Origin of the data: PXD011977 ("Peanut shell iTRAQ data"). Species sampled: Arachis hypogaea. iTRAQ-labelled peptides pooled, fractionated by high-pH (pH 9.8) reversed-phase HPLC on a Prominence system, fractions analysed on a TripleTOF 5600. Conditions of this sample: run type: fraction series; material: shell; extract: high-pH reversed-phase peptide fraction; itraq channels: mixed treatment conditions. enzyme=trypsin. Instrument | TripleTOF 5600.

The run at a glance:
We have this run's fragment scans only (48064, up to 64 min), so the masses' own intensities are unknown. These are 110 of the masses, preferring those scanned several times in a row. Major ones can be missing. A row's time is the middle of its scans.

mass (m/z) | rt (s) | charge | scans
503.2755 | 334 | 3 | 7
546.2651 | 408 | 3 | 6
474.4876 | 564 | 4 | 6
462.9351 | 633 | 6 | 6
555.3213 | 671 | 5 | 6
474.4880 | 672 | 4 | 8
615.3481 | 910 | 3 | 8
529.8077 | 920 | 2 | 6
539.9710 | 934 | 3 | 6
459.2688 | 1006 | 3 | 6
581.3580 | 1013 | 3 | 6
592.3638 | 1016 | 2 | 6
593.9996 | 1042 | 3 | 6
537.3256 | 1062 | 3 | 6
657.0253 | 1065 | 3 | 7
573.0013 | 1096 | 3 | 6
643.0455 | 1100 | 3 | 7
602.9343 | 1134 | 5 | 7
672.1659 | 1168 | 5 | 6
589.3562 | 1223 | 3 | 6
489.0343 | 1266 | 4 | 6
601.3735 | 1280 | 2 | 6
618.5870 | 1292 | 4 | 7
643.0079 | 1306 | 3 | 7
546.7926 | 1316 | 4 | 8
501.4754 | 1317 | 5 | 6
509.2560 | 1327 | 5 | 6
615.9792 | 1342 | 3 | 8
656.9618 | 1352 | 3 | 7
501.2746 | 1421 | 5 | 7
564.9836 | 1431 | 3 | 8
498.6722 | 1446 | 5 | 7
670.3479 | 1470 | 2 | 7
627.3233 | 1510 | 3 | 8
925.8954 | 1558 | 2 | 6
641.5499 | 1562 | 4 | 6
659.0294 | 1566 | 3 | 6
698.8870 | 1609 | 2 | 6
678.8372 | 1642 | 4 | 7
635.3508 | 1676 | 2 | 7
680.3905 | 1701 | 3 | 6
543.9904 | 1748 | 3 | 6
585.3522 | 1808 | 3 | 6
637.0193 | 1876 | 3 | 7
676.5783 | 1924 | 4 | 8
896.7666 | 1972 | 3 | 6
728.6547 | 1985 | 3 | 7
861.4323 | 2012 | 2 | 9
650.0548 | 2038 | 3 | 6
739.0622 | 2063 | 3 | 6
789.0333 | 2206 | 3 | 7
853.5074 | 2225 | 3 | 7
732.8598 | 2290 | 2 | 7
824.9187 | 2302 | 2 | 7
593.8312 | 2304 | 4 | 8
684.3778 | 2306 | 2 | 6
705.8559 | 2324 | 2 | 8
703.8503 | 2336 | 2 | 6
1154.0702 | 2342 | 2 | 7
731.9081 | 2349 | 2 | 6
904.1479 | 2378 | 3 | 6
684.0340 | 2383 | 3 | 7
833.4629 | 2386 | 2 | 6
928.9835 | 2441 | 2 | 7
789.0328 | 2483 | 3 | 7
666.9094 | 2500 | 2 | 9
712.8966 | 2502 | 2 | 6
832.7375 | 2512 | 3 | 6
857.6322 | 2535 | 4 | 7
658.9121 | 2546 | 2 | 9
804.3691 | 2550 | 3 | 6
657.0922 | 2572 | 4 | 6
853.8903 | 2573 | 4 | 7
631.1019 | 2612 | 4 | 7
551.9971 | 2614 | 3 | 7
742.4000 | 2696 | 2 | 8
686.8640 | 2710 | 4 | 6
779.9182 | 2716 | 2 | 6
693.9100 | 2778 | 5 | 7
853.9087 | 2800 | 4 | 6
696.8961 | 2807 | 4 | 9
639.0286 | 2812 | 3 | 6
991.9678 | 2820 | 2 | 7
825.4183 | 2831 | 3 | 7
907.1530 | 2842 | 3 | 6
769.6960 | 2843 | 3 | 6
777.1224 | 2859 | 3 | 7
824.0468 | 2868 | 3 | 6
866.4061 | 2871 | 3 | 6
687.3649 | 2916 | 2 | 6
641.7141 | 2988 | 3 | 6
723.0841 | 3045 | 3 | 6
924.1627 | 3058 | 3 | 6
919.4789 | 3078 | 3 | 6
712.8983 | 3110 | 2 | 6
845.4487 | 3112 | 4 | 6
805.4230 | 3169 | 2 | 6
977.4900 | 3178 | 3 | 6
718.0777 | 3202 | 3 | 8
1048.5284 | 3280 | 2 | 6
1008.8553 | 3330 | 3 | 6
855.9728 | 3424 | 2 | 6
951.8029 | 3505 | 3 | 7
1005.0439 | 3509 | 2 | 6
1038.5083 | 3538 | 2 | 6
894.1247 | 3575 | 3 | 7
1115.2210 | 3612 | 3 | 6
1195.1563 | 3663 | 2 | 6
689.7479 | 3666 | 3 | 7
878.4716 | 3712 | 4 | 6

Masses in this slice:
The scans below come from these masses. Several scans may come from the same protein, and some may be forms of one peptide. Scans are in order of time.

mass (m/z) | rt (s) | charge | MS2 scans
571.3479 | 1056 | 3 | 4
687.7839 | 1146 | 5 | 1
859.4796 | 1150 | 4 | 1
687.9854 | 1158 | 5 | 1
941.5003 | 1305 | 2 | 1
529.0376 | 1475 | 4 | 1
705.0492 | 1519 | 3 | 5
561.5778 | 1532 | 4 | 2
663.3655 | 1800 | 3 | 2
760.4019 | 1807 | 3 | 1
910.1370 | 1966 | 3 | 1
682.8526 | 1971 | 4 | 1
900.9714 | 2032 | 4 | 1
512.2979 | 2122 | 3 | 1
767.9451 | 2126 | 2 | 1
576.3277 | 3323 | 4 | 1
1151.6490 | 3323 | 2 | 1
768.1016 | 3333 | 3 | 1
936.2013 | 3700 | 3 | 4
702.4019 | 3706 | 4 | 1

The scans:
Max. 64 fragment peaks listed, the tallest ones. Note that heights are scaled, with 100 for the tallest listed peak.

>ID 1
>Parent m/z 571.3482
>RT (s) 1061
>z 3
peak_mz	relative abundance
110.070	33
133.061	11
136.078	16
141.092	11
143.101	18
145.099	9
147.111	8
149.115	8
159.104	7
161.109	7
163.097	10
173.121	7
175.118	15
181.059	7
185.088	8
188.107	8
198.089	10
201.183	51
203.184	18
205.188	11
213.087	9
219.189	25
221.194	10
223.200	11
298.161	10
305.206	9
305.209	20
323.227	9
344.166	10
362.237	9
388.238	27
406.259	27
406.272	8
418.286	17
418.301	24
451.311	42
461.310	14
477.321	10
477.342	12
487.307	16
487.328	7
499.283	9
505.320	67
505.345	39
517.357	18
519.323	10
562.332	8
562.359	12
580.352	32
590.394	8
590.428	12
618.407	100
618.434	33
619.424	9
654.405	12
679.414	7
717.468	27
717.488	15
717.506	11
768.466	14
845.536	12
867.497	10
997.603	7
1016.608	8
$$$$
Assignment: [iTRAQ8plex]-TVLVQSTVEK[iTRAQ8plex]
Conf.: firm, 99%
Source protein: Uncharacterized protein (Ahy_B06g081539, A0A444YLF8)
What each peak is: b3 = 618.407, b2 = 505.320, y1 = 451.311, y2 = 580.352, b1 = 406.259, cleaved tag = 305.209, b4 = 717.488, b5 = 845.536, y2-H2O = 562.359, a3 = 590.428, a2 = 477.342, y5 = 867.497, b7-NH3 = 1016.608, b2-H2O = 487.328, y3 = 679.414

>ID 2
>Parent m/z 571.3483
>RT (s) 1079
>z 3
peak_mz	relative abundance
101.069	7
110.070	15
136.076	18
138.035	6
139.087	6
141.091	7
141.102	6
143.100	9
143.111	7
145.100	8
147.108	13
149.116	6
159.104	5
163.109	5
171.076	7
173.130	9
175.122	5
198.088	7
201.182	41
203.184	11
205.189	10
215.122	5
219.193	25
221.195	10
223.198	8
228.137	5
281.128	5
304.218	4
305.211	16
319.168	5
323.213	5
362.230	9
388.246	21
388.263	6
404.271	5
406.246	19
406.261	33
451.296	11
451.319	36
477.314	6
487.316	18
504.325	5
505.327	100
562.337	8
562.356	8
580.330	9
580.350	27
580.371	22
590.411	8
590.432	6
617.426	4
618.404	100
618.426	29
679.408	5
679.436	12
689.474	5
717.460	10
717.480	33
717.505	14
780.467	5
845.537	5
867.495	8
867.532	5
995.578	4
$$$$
Same precursor as scan 1 and at about the same time. The peaks in common include scan 1's b1, b2, b3, b4, b5, y1 and y5.
Assignment: [iTRAQ8plex]-TVLVQSTVEK[iTRAQ8plex]
Conf.: firm, 99%
Source protein: Uncharacterized protein (Ahy_B06g081539, A0A444YLF8)
What each peak is: b2 = 505.327, b3 = 618.404, y1 = 451.319, b4 = 717.480, b1 = 406.261, y2 = 580.371, b2-H2O = 487.316, cleaved tag = 305.211, y3 = 679.436, a3 = 590.411, y2-H2O = 562.356, y5 = 867.495, y4 = 780.467, b5 = 845.537, y6 = 995.578

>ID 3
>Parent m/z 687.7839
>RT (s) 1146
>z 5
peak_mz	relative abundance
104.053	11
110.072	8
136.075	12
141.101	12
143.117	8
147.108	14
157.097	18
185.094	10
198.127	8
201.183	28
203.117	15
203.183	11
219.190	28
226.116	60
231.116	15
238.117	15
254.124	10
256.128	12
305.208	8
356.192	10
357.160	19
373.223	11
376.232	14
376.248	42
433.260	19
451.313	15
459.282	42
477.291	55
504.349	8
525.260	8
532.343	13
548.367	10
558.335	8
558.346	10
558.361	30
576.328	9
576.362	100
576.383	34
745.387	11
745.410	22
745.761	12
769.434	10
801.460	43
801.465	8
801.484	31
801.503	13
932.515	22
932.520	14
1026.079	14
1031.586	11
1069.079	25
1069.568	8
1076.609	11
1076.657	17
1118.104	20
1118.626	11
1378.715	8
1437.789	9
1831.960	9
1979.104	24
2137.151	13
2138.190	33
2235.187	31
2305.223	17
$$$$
Assignment: [iTRAQ8plex]-ATVPQMVVAPSATGINRPTYPSSK[iTRAQ8plex]PTR
Conf.: firm, 99%
Source protein: a variant or close relative of Protein SGT1 homolog (Ahy_B05g073887, A0A444YXB6)
What each peak is: b3 = 576.362, int(PQ) = 226.116, b2 = 477.291, b2-H2O = 459.282, b1 = 376.248, b5 = 801.484, b3-H2O = 558.361, y17++ = 1069.079, y15 = 1979.104, y18+++ = 745.410, int(PQM) = 357.160, int(PS-CO) = 157.097, y19 = 2305.223, y7 = 1076.657, int(MV) = 231.116, int(APS-H2O) = 238.117, b6 = 932.520, y17 = 2137.151, imm Y = 136.075, int(APS) = 256.128, b7 = 1031.586, imm M = 104.053, y3 = 373.223, int(PS) = 185.094, y3-NH3 = 356.192, a3 = 548.367, y10 = 1437.789

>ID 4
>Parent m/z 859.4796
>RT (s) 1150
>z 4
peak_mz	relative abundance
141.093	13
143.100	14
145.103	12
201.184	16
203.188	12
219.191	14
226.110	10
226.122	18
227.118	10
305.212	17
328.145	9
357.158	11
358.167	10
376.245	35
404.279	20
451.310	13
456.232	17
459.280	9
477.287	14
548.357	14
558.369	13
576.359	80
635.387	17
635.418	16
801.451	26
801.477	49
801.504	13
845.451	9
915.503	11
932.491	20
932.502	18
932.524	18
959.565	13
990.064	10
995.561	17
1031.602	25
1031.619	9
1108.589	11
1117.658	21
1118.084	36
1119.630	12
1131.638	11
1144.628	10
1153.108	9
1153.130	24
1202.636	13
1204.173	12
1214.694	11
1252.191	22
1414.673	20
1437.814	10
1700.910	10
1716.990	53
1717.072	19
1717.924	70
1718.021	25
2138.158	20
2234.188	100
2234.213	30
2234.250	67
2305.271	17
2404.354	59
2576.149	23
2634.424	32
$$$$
Same neutral mass as scan 3, at another charge and at about the same time. The peaks in common include scan 3's b1, b3, b5, b6, b7, y10 and y19.
Assignment: [iTRAQ8plex]-ATVPQMVVAPSATGINRPTYPSSK[iTRAQ8plex]PTR
Conf.: good, 90%
Source protein: a variant or close relative of Protein SGT1 homolog (Ahy_B05g073887, A0A444YXB6)
What each peak is: b3 = 576.359, y20 = 2404.354, b5 = 801.477, b1 = 376.245, y22 = 2634.424, y18 = 2234.213, b7 = 1031.602, y19++ = 1153.130, y21++ = 1252.191, b6 = 932.524, cleaved tag = 305.212, y19 = 2305.271, int(PQM) = 357.158, b6-NH3 = 915.503, y18-H2O++ = 1108.589, y19-NH3++ = 1144.628, y15++ = 990.064, y10 = 1437.814, b2-H2O = 459.280

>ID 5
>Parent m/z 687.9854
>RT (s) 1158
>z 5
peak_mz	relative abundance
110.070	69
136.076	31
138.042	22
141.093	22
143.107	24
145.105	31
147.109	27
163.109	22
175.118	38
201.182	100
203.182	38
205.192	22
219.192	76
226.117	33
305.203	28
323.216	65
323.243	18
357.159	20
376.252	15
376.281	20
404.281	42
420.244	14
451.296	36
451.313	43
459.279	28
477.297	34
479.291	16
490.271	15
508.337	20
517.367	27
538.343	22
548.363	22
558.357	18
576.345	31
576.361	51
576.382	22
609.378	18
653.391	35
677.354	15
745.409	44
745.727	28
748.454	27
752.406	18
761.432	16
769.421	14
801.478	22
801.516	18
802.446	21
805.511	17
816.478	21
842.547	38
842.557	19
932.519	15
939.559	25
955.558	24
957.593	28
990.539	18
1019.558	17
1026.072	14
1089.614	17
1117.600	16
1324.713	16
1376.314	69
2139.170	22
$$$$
Assignment: [iTRAQ8plex]-ATVPQMVVAPSATGINRPTYPSSK[iTRAQ8plex]PTR selected as M+1
Conf.: fair, 65%
Lower-ranked matches: [iTRAQ8plex]-ATVPQMVVAPSATGIN[Deamidated]RPTYPSSK[iTRAQ8plex]PTR - speculative, 15%
Source protein: a variant or close relative of Protein SGT1 homolog (Ahy_B05g073887, A0A444YXB6)
What each peak is, assuming the first: b3 = 576.361, y18+++ = 745.409, y1 = 175.118, b2 = 477.297, imm Y = 136.076, b2-H2O = 459.279, b5 = 801.478, a3 = 548.363, int(PQM) = 357.159, b3-H2O = 558.357, b17-H2O++ = 990.539, b19-H2O++ = 1089.614, y4 = 805.511, y18++ = 1117.600, b6 = 932.519, b1 = 376.252

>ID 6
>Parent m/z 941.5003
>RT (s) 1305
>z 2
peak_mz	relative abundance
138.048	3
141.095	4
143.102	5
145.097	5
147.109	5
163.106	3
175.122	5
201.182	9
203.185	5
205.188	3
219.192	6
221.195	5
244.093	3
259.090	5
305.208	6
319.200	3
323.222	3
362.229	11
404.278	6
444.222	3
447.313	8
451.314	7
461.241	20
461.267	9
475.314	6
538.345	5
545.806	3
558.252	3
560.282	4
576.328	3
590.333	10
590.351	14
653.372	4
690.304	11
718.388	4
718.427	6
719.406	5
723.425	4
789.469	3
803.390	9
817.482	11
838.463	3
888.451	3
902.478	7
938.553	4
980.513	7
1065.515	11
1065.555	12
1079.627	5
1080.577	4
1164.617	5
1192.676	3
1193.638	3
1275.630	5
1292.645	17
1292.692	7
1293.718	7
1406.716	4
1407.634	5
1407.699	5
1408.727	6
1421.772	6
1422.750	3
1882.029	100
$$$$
Assignment: [iTRAQ8plex]-GIN[Deamidated]QVYVIGGDGTQR
Conf.: firm, 99%
Source protein: ATP-dependent 6-phosphofructokinase (PFK, A0A445BU22)
What each peak is: y4 = 461.241, y12 = 1292.645, b3 = 590.351, b1 = 362.229, b5 = 817.482, y10 = 1065.515, y7 = 690.304, y8 = 803.390, a2 = 447.313, y9 = 902.478, b6 = 980.513, b11 = 1421.772, cleaved tag = 305.208, b2 = 475.314, y11 = 1164.617, y1 = 175.122, y12-NH3 = 1275.630, y13 = 1407.699, b4 = 718.388, a5 = 789.469, y5-H2O = 558.252, b8 = 1192.676, y4-NH3 = 444.222

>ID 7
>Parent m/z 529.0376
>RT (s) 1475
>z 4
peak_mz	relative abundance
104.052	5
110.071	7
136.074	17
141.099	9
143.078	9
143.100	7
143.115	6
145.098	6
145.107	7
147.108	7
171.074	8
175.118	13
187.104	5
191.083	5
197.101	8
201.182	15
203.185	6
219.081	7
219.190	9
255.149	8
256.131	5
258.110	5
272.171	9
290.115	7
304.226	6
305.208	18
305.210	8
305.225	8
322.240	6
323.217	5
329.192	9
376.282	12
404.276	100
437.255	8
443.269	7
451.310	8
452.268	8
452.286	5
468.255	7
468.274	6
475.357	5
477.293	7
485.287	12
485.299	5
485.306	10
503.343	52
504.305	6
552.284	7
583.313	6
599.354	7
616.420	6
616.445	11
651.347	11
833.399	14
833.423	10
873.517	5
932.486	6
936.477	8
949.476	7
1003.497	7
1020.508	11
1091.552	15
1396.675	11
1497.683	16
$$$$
Assignment: [iTRAQ8plex]-VVLTSSMAAVSYDGRPR
Conf.: firm, 99%
Source protein: NAD-dependent epimerase/dehydratase domain-containing protein (Ahy_A03g013821, A0A445DW95)
What each peak is: b1 = 404.276, b2 = 503.343, imm Y = 136.074, y14 = 1497.683, y10 = 1091.552, y7-NH3 = 833.399, y1 = 175.118, a1 = 376.282, y9 = 1020.508, b3 = 616.445, y13 = 1396.675, y2 = 272.171, cleaved tag = 305.210, y2-NH3 = 255.149, y8 = 949.476, y9-NH3 = 1003.497, int(SMA) = 290.115, y4-NH3 = 468.274, y4 = 485.299, a2 = 475.357, b6-H2O = 873.517, imm M = 104.052

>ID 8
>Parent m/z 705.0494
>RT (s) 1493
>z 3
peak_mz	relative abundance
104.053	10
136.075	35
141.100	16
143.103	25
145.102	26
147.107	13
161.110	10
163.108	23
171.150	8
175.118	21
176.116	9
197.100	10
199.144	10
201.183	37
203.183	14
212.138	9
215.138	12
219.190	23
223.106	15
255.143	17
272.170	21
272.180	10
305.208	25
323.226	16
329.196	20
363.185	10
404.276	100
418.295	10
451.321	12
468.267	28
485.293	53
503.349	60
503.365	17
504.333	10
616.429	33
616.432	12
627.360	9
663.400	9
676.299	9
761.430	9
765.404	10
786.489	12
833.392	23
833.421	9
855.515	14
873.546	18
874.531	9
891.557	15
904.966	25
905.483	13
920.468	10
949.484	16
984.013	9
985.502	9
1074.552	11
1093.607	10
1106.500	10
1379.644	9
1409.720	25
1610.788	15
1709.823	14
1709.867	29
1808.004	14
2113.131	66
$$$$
Same neutral mass as scan 7, at another charge and at about the same time. The peaks in common include scan 7's b1, b2, b3, y1, y2, y4 and y8.
Assignment: [iTRAQ8plex]-VVLTSSMAAVSYDGRPR
Conf.: firm, 99%
Source protein: NAD-dependent epimerase/dehydratase domain-containing protein (Ahy_A03g013821, A0A445DW95)
What each peak is: b1 = 404.276, parent = 2113.131, b2 = 503.349, y4 = 485.293, imm Y = 136.075, y16 = 1709.867, y4-NH3 = 468.267, y7-NH3 = 833.392, y1 = 175.118, y2 = 272.170, y2-NH3 = 255.143, y8 = 949.484, y15 = 1610.788, int(LT) = 215.138, b5-H2O = 786.489, b3 = 616.432, imm M = 104.053, b8 = 1093.607, y13-NH3 = 1379.644

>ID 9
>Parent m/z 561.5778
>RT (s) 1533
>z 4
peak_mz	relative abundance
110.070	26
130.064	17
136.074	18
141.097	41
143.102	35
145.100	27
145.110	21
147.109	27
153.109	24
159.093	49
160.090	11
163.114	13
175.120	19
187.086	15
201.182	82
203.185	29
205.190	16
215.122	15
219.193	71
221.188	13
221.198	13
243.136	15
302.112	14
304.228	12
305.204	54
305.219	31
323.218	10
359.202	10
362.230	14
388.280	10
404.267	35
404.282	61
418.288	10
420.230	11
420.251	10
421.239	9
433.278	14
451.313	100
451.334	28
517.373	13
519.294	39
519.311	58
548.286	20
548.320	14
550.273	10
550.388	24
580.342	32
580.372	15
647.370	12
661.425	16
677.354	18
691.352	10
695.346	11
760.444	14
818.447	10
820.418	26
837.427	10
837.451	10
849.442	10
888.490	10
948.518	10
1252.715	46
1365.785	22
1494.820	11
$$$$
Assignment: [iTRAQ8plex]-VDWDK[iTRAQ8plex]LEAQVK[iTRAQ8plex]
Conf.: good, 90%
Source protein: Protein SGT1 homolog (Ahy_B05g073887, A0A444YXB6)
What each peak is: y1 = 451.313, b1 = 404.282, b2 = 519.311, imm W = 159.093, b5 = 1252.715, b4 = 820.418, y2 = 550.388, b6 = 1365.785, y3-NH3 = 661.425, b7 = 1494.820, b10-NH3++ = 888.490, int(DWDK[iTRAQ8plex]) = 849.442

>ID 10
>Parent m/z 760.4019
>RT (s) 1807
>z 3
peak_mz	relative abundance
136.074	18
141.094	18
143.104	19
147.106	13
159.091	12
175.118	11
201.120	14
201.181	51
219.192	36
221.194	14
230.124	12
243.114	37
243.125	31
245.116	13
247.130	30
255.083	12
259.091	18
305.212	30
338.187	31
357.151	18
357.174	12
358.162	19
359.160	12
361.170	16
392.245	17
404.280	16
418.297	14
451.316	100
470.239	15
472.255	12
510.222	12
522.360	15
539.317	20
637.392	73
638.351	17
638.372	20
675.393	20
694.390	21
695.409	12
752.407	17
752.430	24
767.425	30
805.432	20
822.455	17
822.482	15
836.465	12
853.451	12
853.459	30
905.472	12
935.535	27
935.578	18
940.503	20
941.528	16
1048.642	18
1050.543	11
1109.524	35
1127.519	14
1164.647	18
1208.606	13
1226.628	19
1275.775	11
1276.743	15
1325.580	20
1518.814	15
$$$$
Assignment: [iTRAQ8plex]-SFVESN[Deamidated]GTVLSTN[Deamidated]WK[iTRAQ8plex]
Conf.: good, 95%
Source protein: Protein SGT1 homolog (Ahy_B05g073887, A0A444YXB6)
What each peak is: y1 = 451.316, y2 = 637.392, b8-H2O = 1109.524, y4 = 853.459, b4 = 767.425, cleaved tag = 305.212, y3 = 752.430, b2 = 539.317, y5 = 940.503, b3 = 638.372, b9 = 1226.628, b1 = 392.245, b9-H2O = 1208.606, imm W = 159.091

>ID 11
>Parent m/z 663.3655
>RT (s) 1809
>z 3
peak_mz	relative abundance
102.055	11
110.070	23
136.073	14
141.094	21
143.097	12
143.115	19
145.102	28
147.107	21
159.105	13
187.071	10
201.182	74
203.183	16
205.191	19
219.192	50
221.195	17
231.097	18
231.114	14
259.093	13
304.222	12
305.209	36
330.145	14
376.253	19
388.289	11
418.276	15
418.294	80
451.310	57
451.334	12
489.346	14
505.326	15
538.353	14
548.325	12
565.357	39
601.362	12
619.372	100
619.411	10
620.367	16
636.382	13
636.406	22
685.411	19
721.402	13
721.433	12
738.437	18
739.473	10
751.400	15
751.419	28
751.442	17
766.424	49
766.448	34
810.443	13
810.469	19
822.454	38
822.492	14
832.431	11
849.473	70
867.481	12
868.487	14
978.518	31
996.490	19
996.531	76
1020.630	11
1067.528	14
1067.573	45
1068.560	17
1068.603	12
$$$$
Assignment: [iTRAQ8plex]-LSNFTEAVADANK[iTRAQ8plex]
Conf.: firm, 99%
Source protein: Protein SGT1 homolog (Ahy_B05g073887, A0A444YXB6)
What each peak is: b3 = 619.372, b1 = 418.294, b6 = 996.531, b5-H2O = 849.473, y1 = 451.310, b7 = 1067.573, y2 = 565.357, y5 = 822.454, cleaved tag = 305.209, b4 = 766.448, b6-H2O = 978.518, y4 = 751.419, y3 = 636.406, int(TE) = 231.097, a4 = 738.437, b2 = 505.326, b3-H2O = 601.362, b5 = 867.481, y2-NH3 = 548.325, imm E = 102.055, int(AD) = 187.071

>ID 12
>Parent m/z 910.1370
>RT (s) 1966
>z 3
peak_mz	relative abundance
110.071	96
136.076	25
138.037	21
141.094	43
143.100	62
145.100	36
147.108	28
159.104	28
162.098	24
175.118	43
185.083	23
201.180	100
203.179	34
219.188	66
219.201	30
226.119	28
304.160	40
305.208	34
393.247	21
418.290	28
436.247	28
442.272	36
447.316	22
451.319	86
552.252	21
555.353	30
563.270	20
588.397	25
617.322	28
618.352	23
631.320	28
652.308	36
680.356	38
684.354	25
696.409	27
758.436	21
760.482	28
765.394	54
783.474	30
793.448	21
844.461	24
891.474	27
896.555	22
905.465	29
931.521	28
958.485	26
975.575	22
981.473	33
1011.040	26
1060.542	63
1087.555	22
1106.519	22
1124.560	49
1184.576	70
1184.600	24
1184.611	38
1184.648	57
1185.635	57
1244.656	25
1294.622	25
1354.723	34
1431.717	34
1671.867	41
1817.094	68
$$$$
Assignment: [iTRAQ8plex]-LM[Oxidation]DIDSEHLGIPEAEYHAIVR
Conf.: firm, 99%
Source protein: DNA sliding clamp PCNA (Ahy_A06g026732, A0A445CLH1)
What each peak is: imm H = 110.071, b7 = 1124.560, y1 = 175.118, y10 = 1184.611, b3 = 680.356, y12 = 1354.723, b10 = 1431.717, b1 = 418.290, imm Y = 136.076, b7-H2O = 1106.519, y9 = 1087.555, b4 = 793.448, y6 = 758.436

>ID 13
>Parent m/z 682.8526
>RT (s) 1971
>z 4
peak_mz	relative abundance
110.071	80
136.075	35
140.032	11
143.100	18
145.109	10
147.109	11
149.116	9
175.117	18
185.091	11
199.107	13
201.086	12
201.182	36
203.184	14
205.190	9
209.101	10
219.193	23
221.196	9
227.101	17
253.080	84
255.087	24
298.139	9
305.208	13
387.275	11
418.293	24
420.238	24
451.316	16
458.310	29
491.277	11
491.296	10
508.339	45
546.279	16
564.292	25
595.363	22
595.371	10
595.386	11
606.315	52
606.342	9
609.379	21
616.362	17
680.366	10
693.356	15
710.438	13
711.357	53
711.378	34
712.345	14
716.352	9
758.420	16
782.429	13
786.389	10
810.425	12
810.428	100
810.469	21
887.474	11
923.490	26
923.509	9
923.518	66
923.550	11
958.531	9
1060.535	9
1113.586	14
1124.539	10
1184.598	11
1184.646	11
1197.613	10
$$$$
Same neutral mass as scan 12, in a different charge state and at about the same time. The peaks in common include that scan's b1, b3, b7, y1, y6 and y10.
Assignment: [iTRAQ8plex]-LM[Oxidation]DIDSEHLGIPEAEYHAIVR
Conf.: firm, 99%
Source protein: DNA sliding clamp PCNA (Ahy_A06g026732, A0A445CLH1)
What each peak is: imm H = 110.071, imm Y = 136.075, y4 = 458.310, b1 = 418.293, y1 = 175.117, b3-CH4SO = 616.362, y6 = 758.420, cleaved tag = 305.208, y10 = 1184.598, y3 = 387.275, y7 = 887.474, y5 = 595.371, b3 = 680.366, b7 = 1124.539, int(PEA) = 298.139, b7-CH4SO = 1060.535, b10++ = 716.352
Looks chimeric with: [iTRAQ8plex]-DGSFVLIAETTTGK[iTRAQ8plex], charge 3, m/z 683.05; its peaks: y1 = 451.316, y2 = 508.339, b3 = 564.292, b4 = 711.357, b5 = 810.425, b6 = 923.509

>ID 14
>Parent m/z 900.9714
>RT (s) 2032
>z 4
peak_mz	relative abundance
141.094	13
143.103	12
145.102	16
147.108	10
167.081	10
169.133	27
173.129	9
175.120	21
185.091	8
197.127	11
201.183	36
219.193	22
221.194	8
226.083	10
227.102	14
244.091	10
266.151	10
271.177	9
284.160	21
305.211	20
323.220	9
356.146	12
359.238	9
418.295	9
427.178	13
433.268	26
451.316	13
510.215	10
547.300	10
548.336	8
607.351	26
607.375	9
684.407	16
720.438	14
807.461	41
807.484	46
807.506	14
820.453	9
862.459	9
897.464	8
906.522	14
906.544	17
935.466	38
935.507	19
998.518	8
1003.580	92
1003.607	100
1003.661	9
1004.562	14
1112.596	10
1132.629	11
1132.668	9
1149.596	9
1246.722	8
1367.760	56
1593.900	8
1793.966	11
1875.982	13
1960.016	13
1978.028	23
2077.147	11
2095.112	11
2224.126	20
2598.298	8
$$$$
Assignment: [iTRAQ8plex]-QNSSVDK[iTRAQ8plex]PEEATTVEMNEPVSLTFALR
Conf.: firm, 99%
Source protein: DNA sliding clamp PCNA (Ahy_A06g026732, A0A445CLH1)
What each peak is: y9 = 1003.580, b7 = 1367.760, y7 = 807.461, b6 = 935.466, int(PV-CO) = 169.133, b1 = 433.268, y5 = 607.351, b13-H2O = 1978.028, int(PVS) = 284.160, y1 = 175.120, b15 = 2224.126, cleaved tag = 305.211, y8 = 906.544, int(PE) = 227.102, y6 = 720.438, int(PEEA) = 427.178, int(PEE) = 356.146, int(PV) = 197.127, y10 = 1132.629, b14 = 2095.112, b11 = 1793.966, int(NE) = 244.091, int(NE-H2O) = 226.083, b15++ = 1112.596, b5 = 820.453, y2-NH3 = 271.177, y3 = 359.238, b13++ = 998.518, b18 = 2598.298, b11++ = 897.464, b9 = 1593.900

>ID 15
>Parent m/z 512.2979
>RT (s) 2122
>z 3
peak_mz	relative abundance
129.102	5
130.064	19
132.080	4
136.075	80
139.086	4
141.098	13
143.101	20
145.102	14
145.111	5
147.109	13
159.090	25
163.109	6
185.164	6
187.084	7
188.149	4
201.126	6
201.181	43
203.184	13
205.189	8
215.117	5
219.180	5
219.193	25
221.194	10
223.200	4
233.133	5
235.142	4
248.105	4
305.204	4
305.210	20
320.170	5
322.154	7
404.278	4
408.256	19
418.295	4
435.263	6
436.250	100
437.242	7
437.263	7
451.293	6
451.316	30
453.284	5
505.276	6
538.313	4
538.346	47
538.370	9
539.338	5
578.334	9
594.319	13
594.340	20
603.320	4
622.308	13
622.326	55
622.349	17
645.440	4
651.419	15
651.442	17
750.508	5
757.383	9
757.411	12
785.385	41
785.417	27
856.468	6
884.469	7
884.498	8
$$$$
Assignment: [iTRAQ8plex]-MWYVLSK[iTRAQ8plex]
Conf.: firm, 99%
Source protein: NAD-dependent epimerase/dehydratase domain-containing protein (Ahy_A03g013821, A0A445DW95)
What each peak is: b1 = 436.250, imm Y = 136.075, b2 = 622.326, y2 = 538.346, b3 = 785.385, y1 = 451.316, imm W = 159.090, a2 = 594.340, cleaved tag = 305.210, a1 = 408.256, y3 = 651.442, a3 = 757.411, b4 = 884.469, a4 = 856.468, y4 = 750.508

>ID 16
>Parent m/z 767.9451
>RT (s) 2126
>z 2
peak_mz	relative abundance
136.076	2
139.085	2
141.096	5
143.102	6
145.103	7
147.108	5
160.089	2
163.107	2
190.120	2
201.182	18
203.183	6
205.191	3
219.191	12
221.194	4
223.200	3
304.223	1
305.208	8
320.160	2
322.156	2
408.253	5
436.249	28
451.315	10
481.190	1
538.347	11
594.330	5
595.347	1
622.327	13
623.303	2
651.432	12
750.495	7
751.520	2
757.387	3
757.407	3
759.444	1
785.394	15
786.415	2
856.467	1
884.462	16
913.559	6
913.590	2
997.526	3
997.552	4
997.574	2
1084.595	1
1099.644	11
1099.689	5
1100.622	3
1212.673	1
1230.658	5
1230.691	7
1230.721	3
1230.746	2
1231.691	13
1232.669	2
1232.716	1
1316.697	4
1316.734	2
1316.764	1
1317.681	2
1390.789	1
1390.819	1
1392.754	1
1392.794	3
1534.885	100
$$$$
Same neutral mass as scan 15, at another charge and at about the same time. The peaks in common include that scan's b1, b2, b3, b4, y1, y2, y3 and y4.
Assignment: [iTRAQ8plex]-MWYVLSK[iTRAQ8plex]
Conf.: firm, 99%
Source protein: NAD-dependent epimerase/dehydratase domain-containing protein (Ahy_A03g013821, A0A445DW95)
What each peak is: parent = 1534.885, b1 = 436.249, b4 = 884.462, b3 = 785.394, b2 = 622.327, y3 = 651.432, y2 = 538.347, y6 = 1099.644, y1 = 451.315, y4 = 750.495, y5 = 913.559, a1 = 408.253, a2 = 594.330, b5 = 997.552, a3 = 757.407, imm Y = 136.076, b6 = 1084.595, a4 = 856.467, parent-NH3++ = 759.444

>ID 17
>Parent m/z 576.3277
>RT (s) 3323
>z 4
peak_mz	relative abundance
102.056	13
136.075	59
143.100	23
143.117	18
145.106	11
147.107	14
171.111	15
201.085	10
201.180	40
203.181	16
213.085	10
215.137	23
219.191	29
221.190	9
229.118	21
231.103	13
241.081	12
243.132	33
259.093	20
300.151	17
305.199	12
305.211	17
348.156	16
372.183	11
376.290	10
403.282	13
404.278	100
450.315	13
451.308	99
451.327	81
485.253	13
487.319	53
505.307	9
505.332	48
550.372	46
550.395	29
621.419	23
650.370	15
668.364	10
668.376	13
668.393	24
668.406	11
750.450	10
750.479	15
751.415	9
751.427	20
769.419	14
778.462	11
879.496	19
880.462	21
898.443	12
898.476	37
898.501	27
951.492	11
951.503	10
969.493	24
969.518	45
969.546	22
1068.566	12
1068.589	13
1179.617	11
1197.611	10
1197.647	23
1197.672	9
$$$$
Assignment: [iTRAQ8plex]-VTYTEAVEILEEAVK[iTRAQ8plex]
Conf.: firm, 99%
Source protein: asparagine--tRNA ligase (Ahy_B03g064722, A0A445A062)
What each peak is: b1 = 404.278, y1 = 451.327, imm Y = 136.075, b2-H2O = 487.319, b2 = 505.332, b6 = 969.518, b5 = 898.476, int(EI) = 243.132, y2 = 550.395, b3 = 668.393, y3 = 621.419, int(EI-CO) = 215.137, b8 = 1197.647, int(VE) = 229.118, b5-H2O = 880.462, int(EE) = 259.093, b4-H2O = 751.427, y5 = 879.496, cleaved tag = 305.211, y4 = 750.479, b3-H2O = 650.370, b7 = 1068.589, imm E = 102.056, int(EE-H2O) = 241.081, b8-H2O = 1179.617, a1 = 376.290, b6-H2O = 951.503

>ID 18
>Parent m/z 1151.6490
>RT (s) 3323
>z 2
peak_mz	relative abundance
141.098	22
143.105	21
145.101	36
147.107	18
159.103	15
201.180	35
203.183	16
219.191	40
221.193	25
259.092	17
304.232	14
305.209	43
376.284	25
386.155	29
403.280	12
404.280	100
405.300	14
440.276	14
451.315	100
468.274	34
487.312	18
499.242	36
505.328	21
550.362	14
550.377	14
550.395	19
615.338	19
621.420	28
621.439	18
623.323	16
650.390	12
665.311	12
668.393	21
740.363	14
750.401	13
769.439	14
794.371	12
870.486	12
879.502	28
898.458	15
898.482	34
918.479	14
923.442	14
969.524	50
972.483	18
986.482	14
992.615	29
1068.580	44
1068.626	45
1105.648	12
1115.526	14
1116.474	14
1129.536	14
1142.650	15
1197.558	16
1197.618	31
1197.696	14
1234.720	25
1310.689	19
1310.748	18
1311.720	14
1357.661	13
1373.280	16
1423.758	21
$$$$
The same neutral mass as scan 17, at another charge and at about the same time. Shared peaks include scan 17's b3, b5, b6, b7, y1, y2, y3 and y5.
Assignment: [iTRAQ8plex]-VTYTEAVEILEEAVK[iTRAQ8plex]
Conf.: firm, 99%
Source protein: asparagine--tRNA ligase (Ahy_B03g064722, A0A445A062)
What each peak is: b1 = 404.280, y1 = 451.315, b6 = 969.524, b7 = 1068.580, cleaved tag = 305.209, b5 = 898.482, b8 = 1197.618, y3 = 621.420, y5 = 879.502, a1 = 376.284, y8 = 1234.720, b2 = 505.328, b3 = 668.393, b9 = 1310.689, y2 = 550.395, b2-H2O = 487.312, int(EE) = 259.092, parent-H2O++ = 1142.650, b4 = 769.439, b3-H2O = 650.390, a5 = 870.486

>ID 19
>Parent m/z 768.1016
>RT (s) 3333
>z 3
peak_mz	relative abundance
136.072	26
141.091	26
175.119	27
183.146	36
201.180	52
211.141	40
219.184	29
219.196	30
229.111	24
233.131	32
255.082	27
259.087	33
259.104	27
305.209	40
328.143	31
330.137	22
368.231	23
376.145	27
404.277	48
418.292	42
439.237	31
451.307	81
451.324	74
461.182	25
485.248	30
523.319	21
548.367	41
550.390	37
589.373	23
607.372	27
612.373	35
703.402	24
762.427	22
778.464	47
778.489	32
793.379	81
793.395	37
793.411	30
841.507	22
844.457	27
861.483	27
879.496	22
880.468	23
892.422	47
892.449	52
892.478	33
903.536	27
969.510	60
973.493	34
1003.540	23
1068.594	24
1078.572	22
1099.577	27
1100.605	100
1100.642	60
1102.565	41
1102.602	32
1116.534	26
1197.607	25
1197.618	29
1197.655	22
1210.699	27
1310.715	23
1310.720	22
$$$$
Same neutral mass as scan 18, in a different charge state and at about the same time. Recurring here: scan 18's b1, b6, b7, b8, b9, y1, y2 and y5.
Assignment: [iTRAQ8plex]-VTYTEAVEILEEAVK[iTRAQ8plex]
Conf.: firm, 99%
Source protein: asparagine--tRNA ligase (Ahy_B03g064722, A0A445A062)
What each peak is: y1 = 451.324, b6 = 969.510, b1 = 404.277, cleaved tag = 305.209, y2 = 550.390, b8 = 1197.618, y5-H2O = 861.483, b7 = 1068.594, b9 = 1310.715, b5-H2O = 880.468, y5 = 879.496, parent-NH3+++ = 762.427

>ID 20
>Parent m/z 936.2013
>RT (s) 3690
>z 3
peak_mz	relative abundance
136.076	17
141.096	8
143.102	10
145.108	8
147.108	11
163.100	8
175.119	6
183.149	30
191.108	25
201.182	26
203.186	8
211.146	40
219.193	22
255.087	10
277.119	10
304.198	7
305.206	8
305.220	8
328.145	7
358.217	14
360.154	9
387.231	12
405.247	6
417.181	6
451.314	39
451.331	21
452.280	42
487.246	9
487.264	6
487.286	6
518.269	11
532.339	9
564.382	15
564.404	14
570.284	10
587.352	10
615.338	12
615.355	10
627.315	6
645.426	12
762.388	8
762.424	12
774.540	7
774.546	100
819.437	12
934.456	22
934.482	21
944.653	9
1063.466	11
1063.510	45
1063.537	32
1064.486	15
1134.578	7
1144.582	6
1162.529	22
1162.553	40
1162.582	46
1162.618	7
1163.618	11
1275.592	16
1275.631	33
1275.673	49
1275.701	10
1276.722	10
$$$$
Assignment: [iTRAQ8plex]-FYFGDEVLPLFETGIPLLK[iTRAQ8plex]
Conf.: firm, 99%
Source protein: ribose-phosphate diphosphokinase (Ahy_A01g004157, A0A445EVG2)
What each peak is: b8 = 1275.673, b7 = 1162.582, b6 = 1063.510, b1 = 452.280, y1 = 451.314, b5 = 934.456, imm Y = 136.076, y2 = 564.404, int(PLF) = 358.217, b2 = 615.338, b3 = 762.424, b4 = 819.437, a2 = 587.352, y6 = 944.653, y4 = 774.540, a7 = 1134.578, b7-H2O = 1144.582

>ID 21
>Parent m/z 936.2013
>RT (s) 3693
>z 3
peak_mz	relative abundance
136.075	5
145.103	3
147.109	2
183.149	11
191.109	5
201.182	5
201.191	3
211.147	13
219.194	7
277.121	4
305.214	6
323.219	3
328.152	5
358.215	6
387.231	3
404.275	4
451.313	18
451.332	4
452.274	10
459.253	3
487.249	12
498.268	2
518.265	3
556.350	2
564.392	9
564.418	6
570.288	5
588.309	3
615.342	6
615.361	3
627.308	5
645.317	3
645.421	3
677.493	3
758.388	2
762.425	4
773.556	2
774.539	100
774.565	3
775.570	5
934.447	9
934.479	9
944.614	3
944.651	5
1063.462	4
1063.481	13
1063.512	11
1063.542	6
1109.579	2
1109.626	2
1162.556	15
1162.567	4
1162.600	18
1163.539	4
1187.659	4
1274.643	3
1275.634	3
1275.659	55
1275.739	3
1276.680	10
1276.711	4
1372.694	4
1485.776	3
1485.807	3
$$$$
Same precursor as scan 20 and at about the same time. Shared peaks include scan 20's b5, b6, b7, b8, y1, y2, y4 and y6.
Assignment: [iTRAQ8plex]-FYFGDEVLPLFETGIPLLK[iTRAQ8plex]
Conf.: firm, 99%
Source protein: ribose-phosphate diphosphokinase (Ahy_A01g004157, A0A445EVG2)
What each peak is: y4 = 774.539, b8 = 1275.659, y1 = 451.313, b6 = 1063.512, b1 = 452.274, y2 = 564.392, b5 = 934.447, cleaved tag = 305.214, int(PLF) = 358.215, b2 = 615.342, imm Y = 136.075, y6 = 944.651, b7 = 1162.567, b3 = 762.425, b9 = 1372.694, y3 = 677.493, b10 = 1485.807

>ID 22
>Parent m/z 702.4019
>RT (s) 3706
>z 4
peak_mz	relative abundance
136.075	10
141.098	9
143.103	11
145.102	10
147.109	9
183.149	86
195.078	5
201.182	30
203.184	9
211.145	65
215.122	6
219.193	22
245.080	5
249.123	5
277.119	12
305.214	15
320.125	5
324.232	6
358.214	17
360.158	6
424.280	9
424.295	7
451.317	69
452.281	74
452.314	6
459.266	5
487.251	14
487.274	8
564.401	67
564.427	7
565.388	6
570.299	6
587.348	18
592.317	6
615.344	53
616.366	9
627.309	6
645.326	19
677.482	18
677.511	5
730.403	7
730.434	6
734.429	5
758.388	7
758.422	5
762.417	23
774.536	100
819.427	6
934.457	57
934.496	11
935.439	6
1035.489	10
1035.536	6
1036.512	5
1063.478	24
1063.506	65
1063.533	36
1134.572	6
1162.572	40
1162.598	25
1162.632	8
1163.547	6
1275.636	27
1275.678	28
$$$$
Same neutral mass as scan 20, in a different charge state and at about the same time. Shared peaks include that scan's b3, b4, b5, b6, b7, y1, y2 and y4.
Assignment: [iTRAQ8plex]-FYFGDEVLPLFETGIPLLK[iTRAQ8plex]
Conf.: firm, 99%
Source protein: ribose-phosphate diphosphokinase (Ahy_A01g004157, A0A445EVG2)
What each peak is: y4 = 774.536, int(LP-CO) = 183.149, b1 = 452.281, y1 = 451.317, y2 = 564.401, int(LP) = 211.145, b6 = 1063.506, b5 = 934.457, b2 = 615.344, b7 = 1162.572, b8 = 1275.636, b3 = 762.417, int(PLFETG) = 645.326, y3 = 677.482, a2 = 587.348, int(PLF) = 358.214, cleaved tag = 305.214, int(PLFE) = 487.251, int(FE) = 277.119, imm Y = 136.075, a1 = 424.280, a7 = 1134.572, b4 = 819.427, int(FE-CO) = 249.123, int(FGD) = 320.125, a3 = 734.429

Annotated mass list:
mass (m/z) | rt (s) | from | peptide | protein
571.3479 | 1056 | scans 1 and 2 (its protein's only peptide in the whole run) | [iTRAQ8plex]-TVLVQSTVEK[iTRAQ8plex] | Uncharacterized protein (A0A444YLF8) (rests on one peptide)
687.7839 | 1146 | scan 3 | [iTRAQ8plex]-ATVPQMVVAPSATGINRPTYPSSK[iTRAQ8plex]PTR | a variant or close relative of Protein SGT1 homolog (A0A444YXB6)
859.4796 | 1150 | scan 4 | [iTRAQ8plex]-ATVPQMVVAPSATGINRPTYPSSK[iTRAQ8plex]PTR | a variant or close relative of Protein SGT1 homolog (A0A444YXB6)
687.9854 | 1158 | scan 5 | [iTRAQ8plex]-ATVPQMVVAPSATGINRPTYPSSK[iTRAQ8plex]PTR selected as M+1 (uncertain) | a variant or close relative of Protein SGT1 homolog (A0A444YXB6)
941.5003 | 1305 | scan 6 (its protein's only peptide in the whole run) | [iTRAQ8plex]-GIN[Deamidated]QVYVIGGDGTQR | PFK (rests on one peptide)
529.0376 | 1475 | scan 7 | [iTRAQ8plex]-VVLTSSMAAVSYDGRPR | NAD-dependent epimerase/dehydratase domain-containing protein (A0A445DW95)
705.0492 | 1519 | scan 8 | [iTRAQ8plex]-VVLTSSMAAVSYDGRPR | NAD-dependent epimerase/dehydratase domain-containing protein (A0A445DW95)
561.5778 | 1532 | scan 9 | [iTRAQ8plex]-VDWDK[iTRAQ8plex]LEAQVK[iTRAQ8plex] | Protein SGT1 homolog (A0A444YXB6)
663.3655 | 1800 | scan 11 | [iTRAQ8plex]-LSNFTEAVADANK[iTRAQ8plex] | Protein SGT1 homolog (A0A444YXB6)
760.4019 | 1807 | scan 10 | [iTRAQ8plex]-SFVESN[Deamidated]GTVLSTN[Deamidated]WK[iTRAQ8plex] | Protein SGT1 homolog (A0A444YXB6)
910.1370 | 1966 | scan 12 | [iTRAQ8plex]-LM[Oxidation]DIDSEHLGIPEAEYHAIVR | DNA sliding clamp PCNA (A0A445CLH1)
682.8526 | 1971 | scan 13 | [iTRAQ8plex]-LM[Oxidation]DIDSEHLGIPEAEYHAIVR | DNA sliding clamp PCNA (A0A445CLH1)
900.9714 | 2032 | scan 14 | [iTRAQ8plex]-QNSSVDK[iTRAQ8plex]PEEATTVEMNEPVSLTFALR | DNA sliding clamp PCNA (A0A445CLH1)
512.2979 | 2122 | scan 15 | [iTRAQ8plex]-MWYVLSK[iTRAQ8plex] | NAD-dependent epimerase/dehydratase domain-containing protein (A0A445DW95)
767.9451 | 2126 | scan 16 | [iTRAQ8plex]-MWYVLSK[iTRAQ8plex] | NAD-dependent epimerase/dehydratase domain-containing protein (A0A445DW95)
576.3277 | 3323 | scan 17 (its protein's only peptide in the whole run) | [iTRAQ8plex]-VTYTEAVEILEEAVK[iTRAQ8plex] | asparagine--tRNA ligase (A0A445A062) (rests on one peptide)
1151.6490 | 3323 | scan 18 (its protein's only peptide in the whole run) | [iTRAQ8plex]-VTYTEAVEILEEAVK[iTRAQ8plex] | asparagine--tRNA ligase (A0A445A062) (rests on one peptide)
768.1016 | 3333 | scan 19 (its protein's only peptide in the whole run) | [iTRAQ8plex]-VTYTEAVEILEEAVK[iTRAQ8plex] | asparagine--tRNA ligase (A0A445A062) (rests on one peptide)
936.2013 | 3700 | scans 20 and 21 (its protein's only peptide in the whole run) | [iTRAQ8plex]-FYFGDEVLPLFETGIPLLK[iTRAQ8plex] | ribose-phosphate diphosphokinase (A0A445EVG2) (rests on one peptide)
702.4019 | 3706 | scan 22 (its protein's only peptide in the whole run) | [iTRAQ8plex]-FYFGDEVLPLFETGIPLLK[iTRAQ8plex] | ribose-phosphate diphosphokinase (A0A445EVG2) (rests on one peptide)

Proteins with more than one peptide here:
- Scans 3, 4, 5, 9, 10 and 11: 4 peptides of Protein SGT1 homolog (Ahy_B05g073887, A0A444YXB6) or of its close relatives.
- Scans 7, 8, 15 and 16: 2 peptides of NAD-dependent epimerase/dehydratase domain-containing protein (Ahy_A03g013821, A0A445DW95). These scans cover residues 124-140 and 162-168 of its 325 residues.
- Scans 12, 13 and 14: 2 peptides of DNA sliding clamp PCNA (Ahy_A06g026732, A0A445CLH1). These scans cover residues 118-138 and 184-210 of its 266 residues.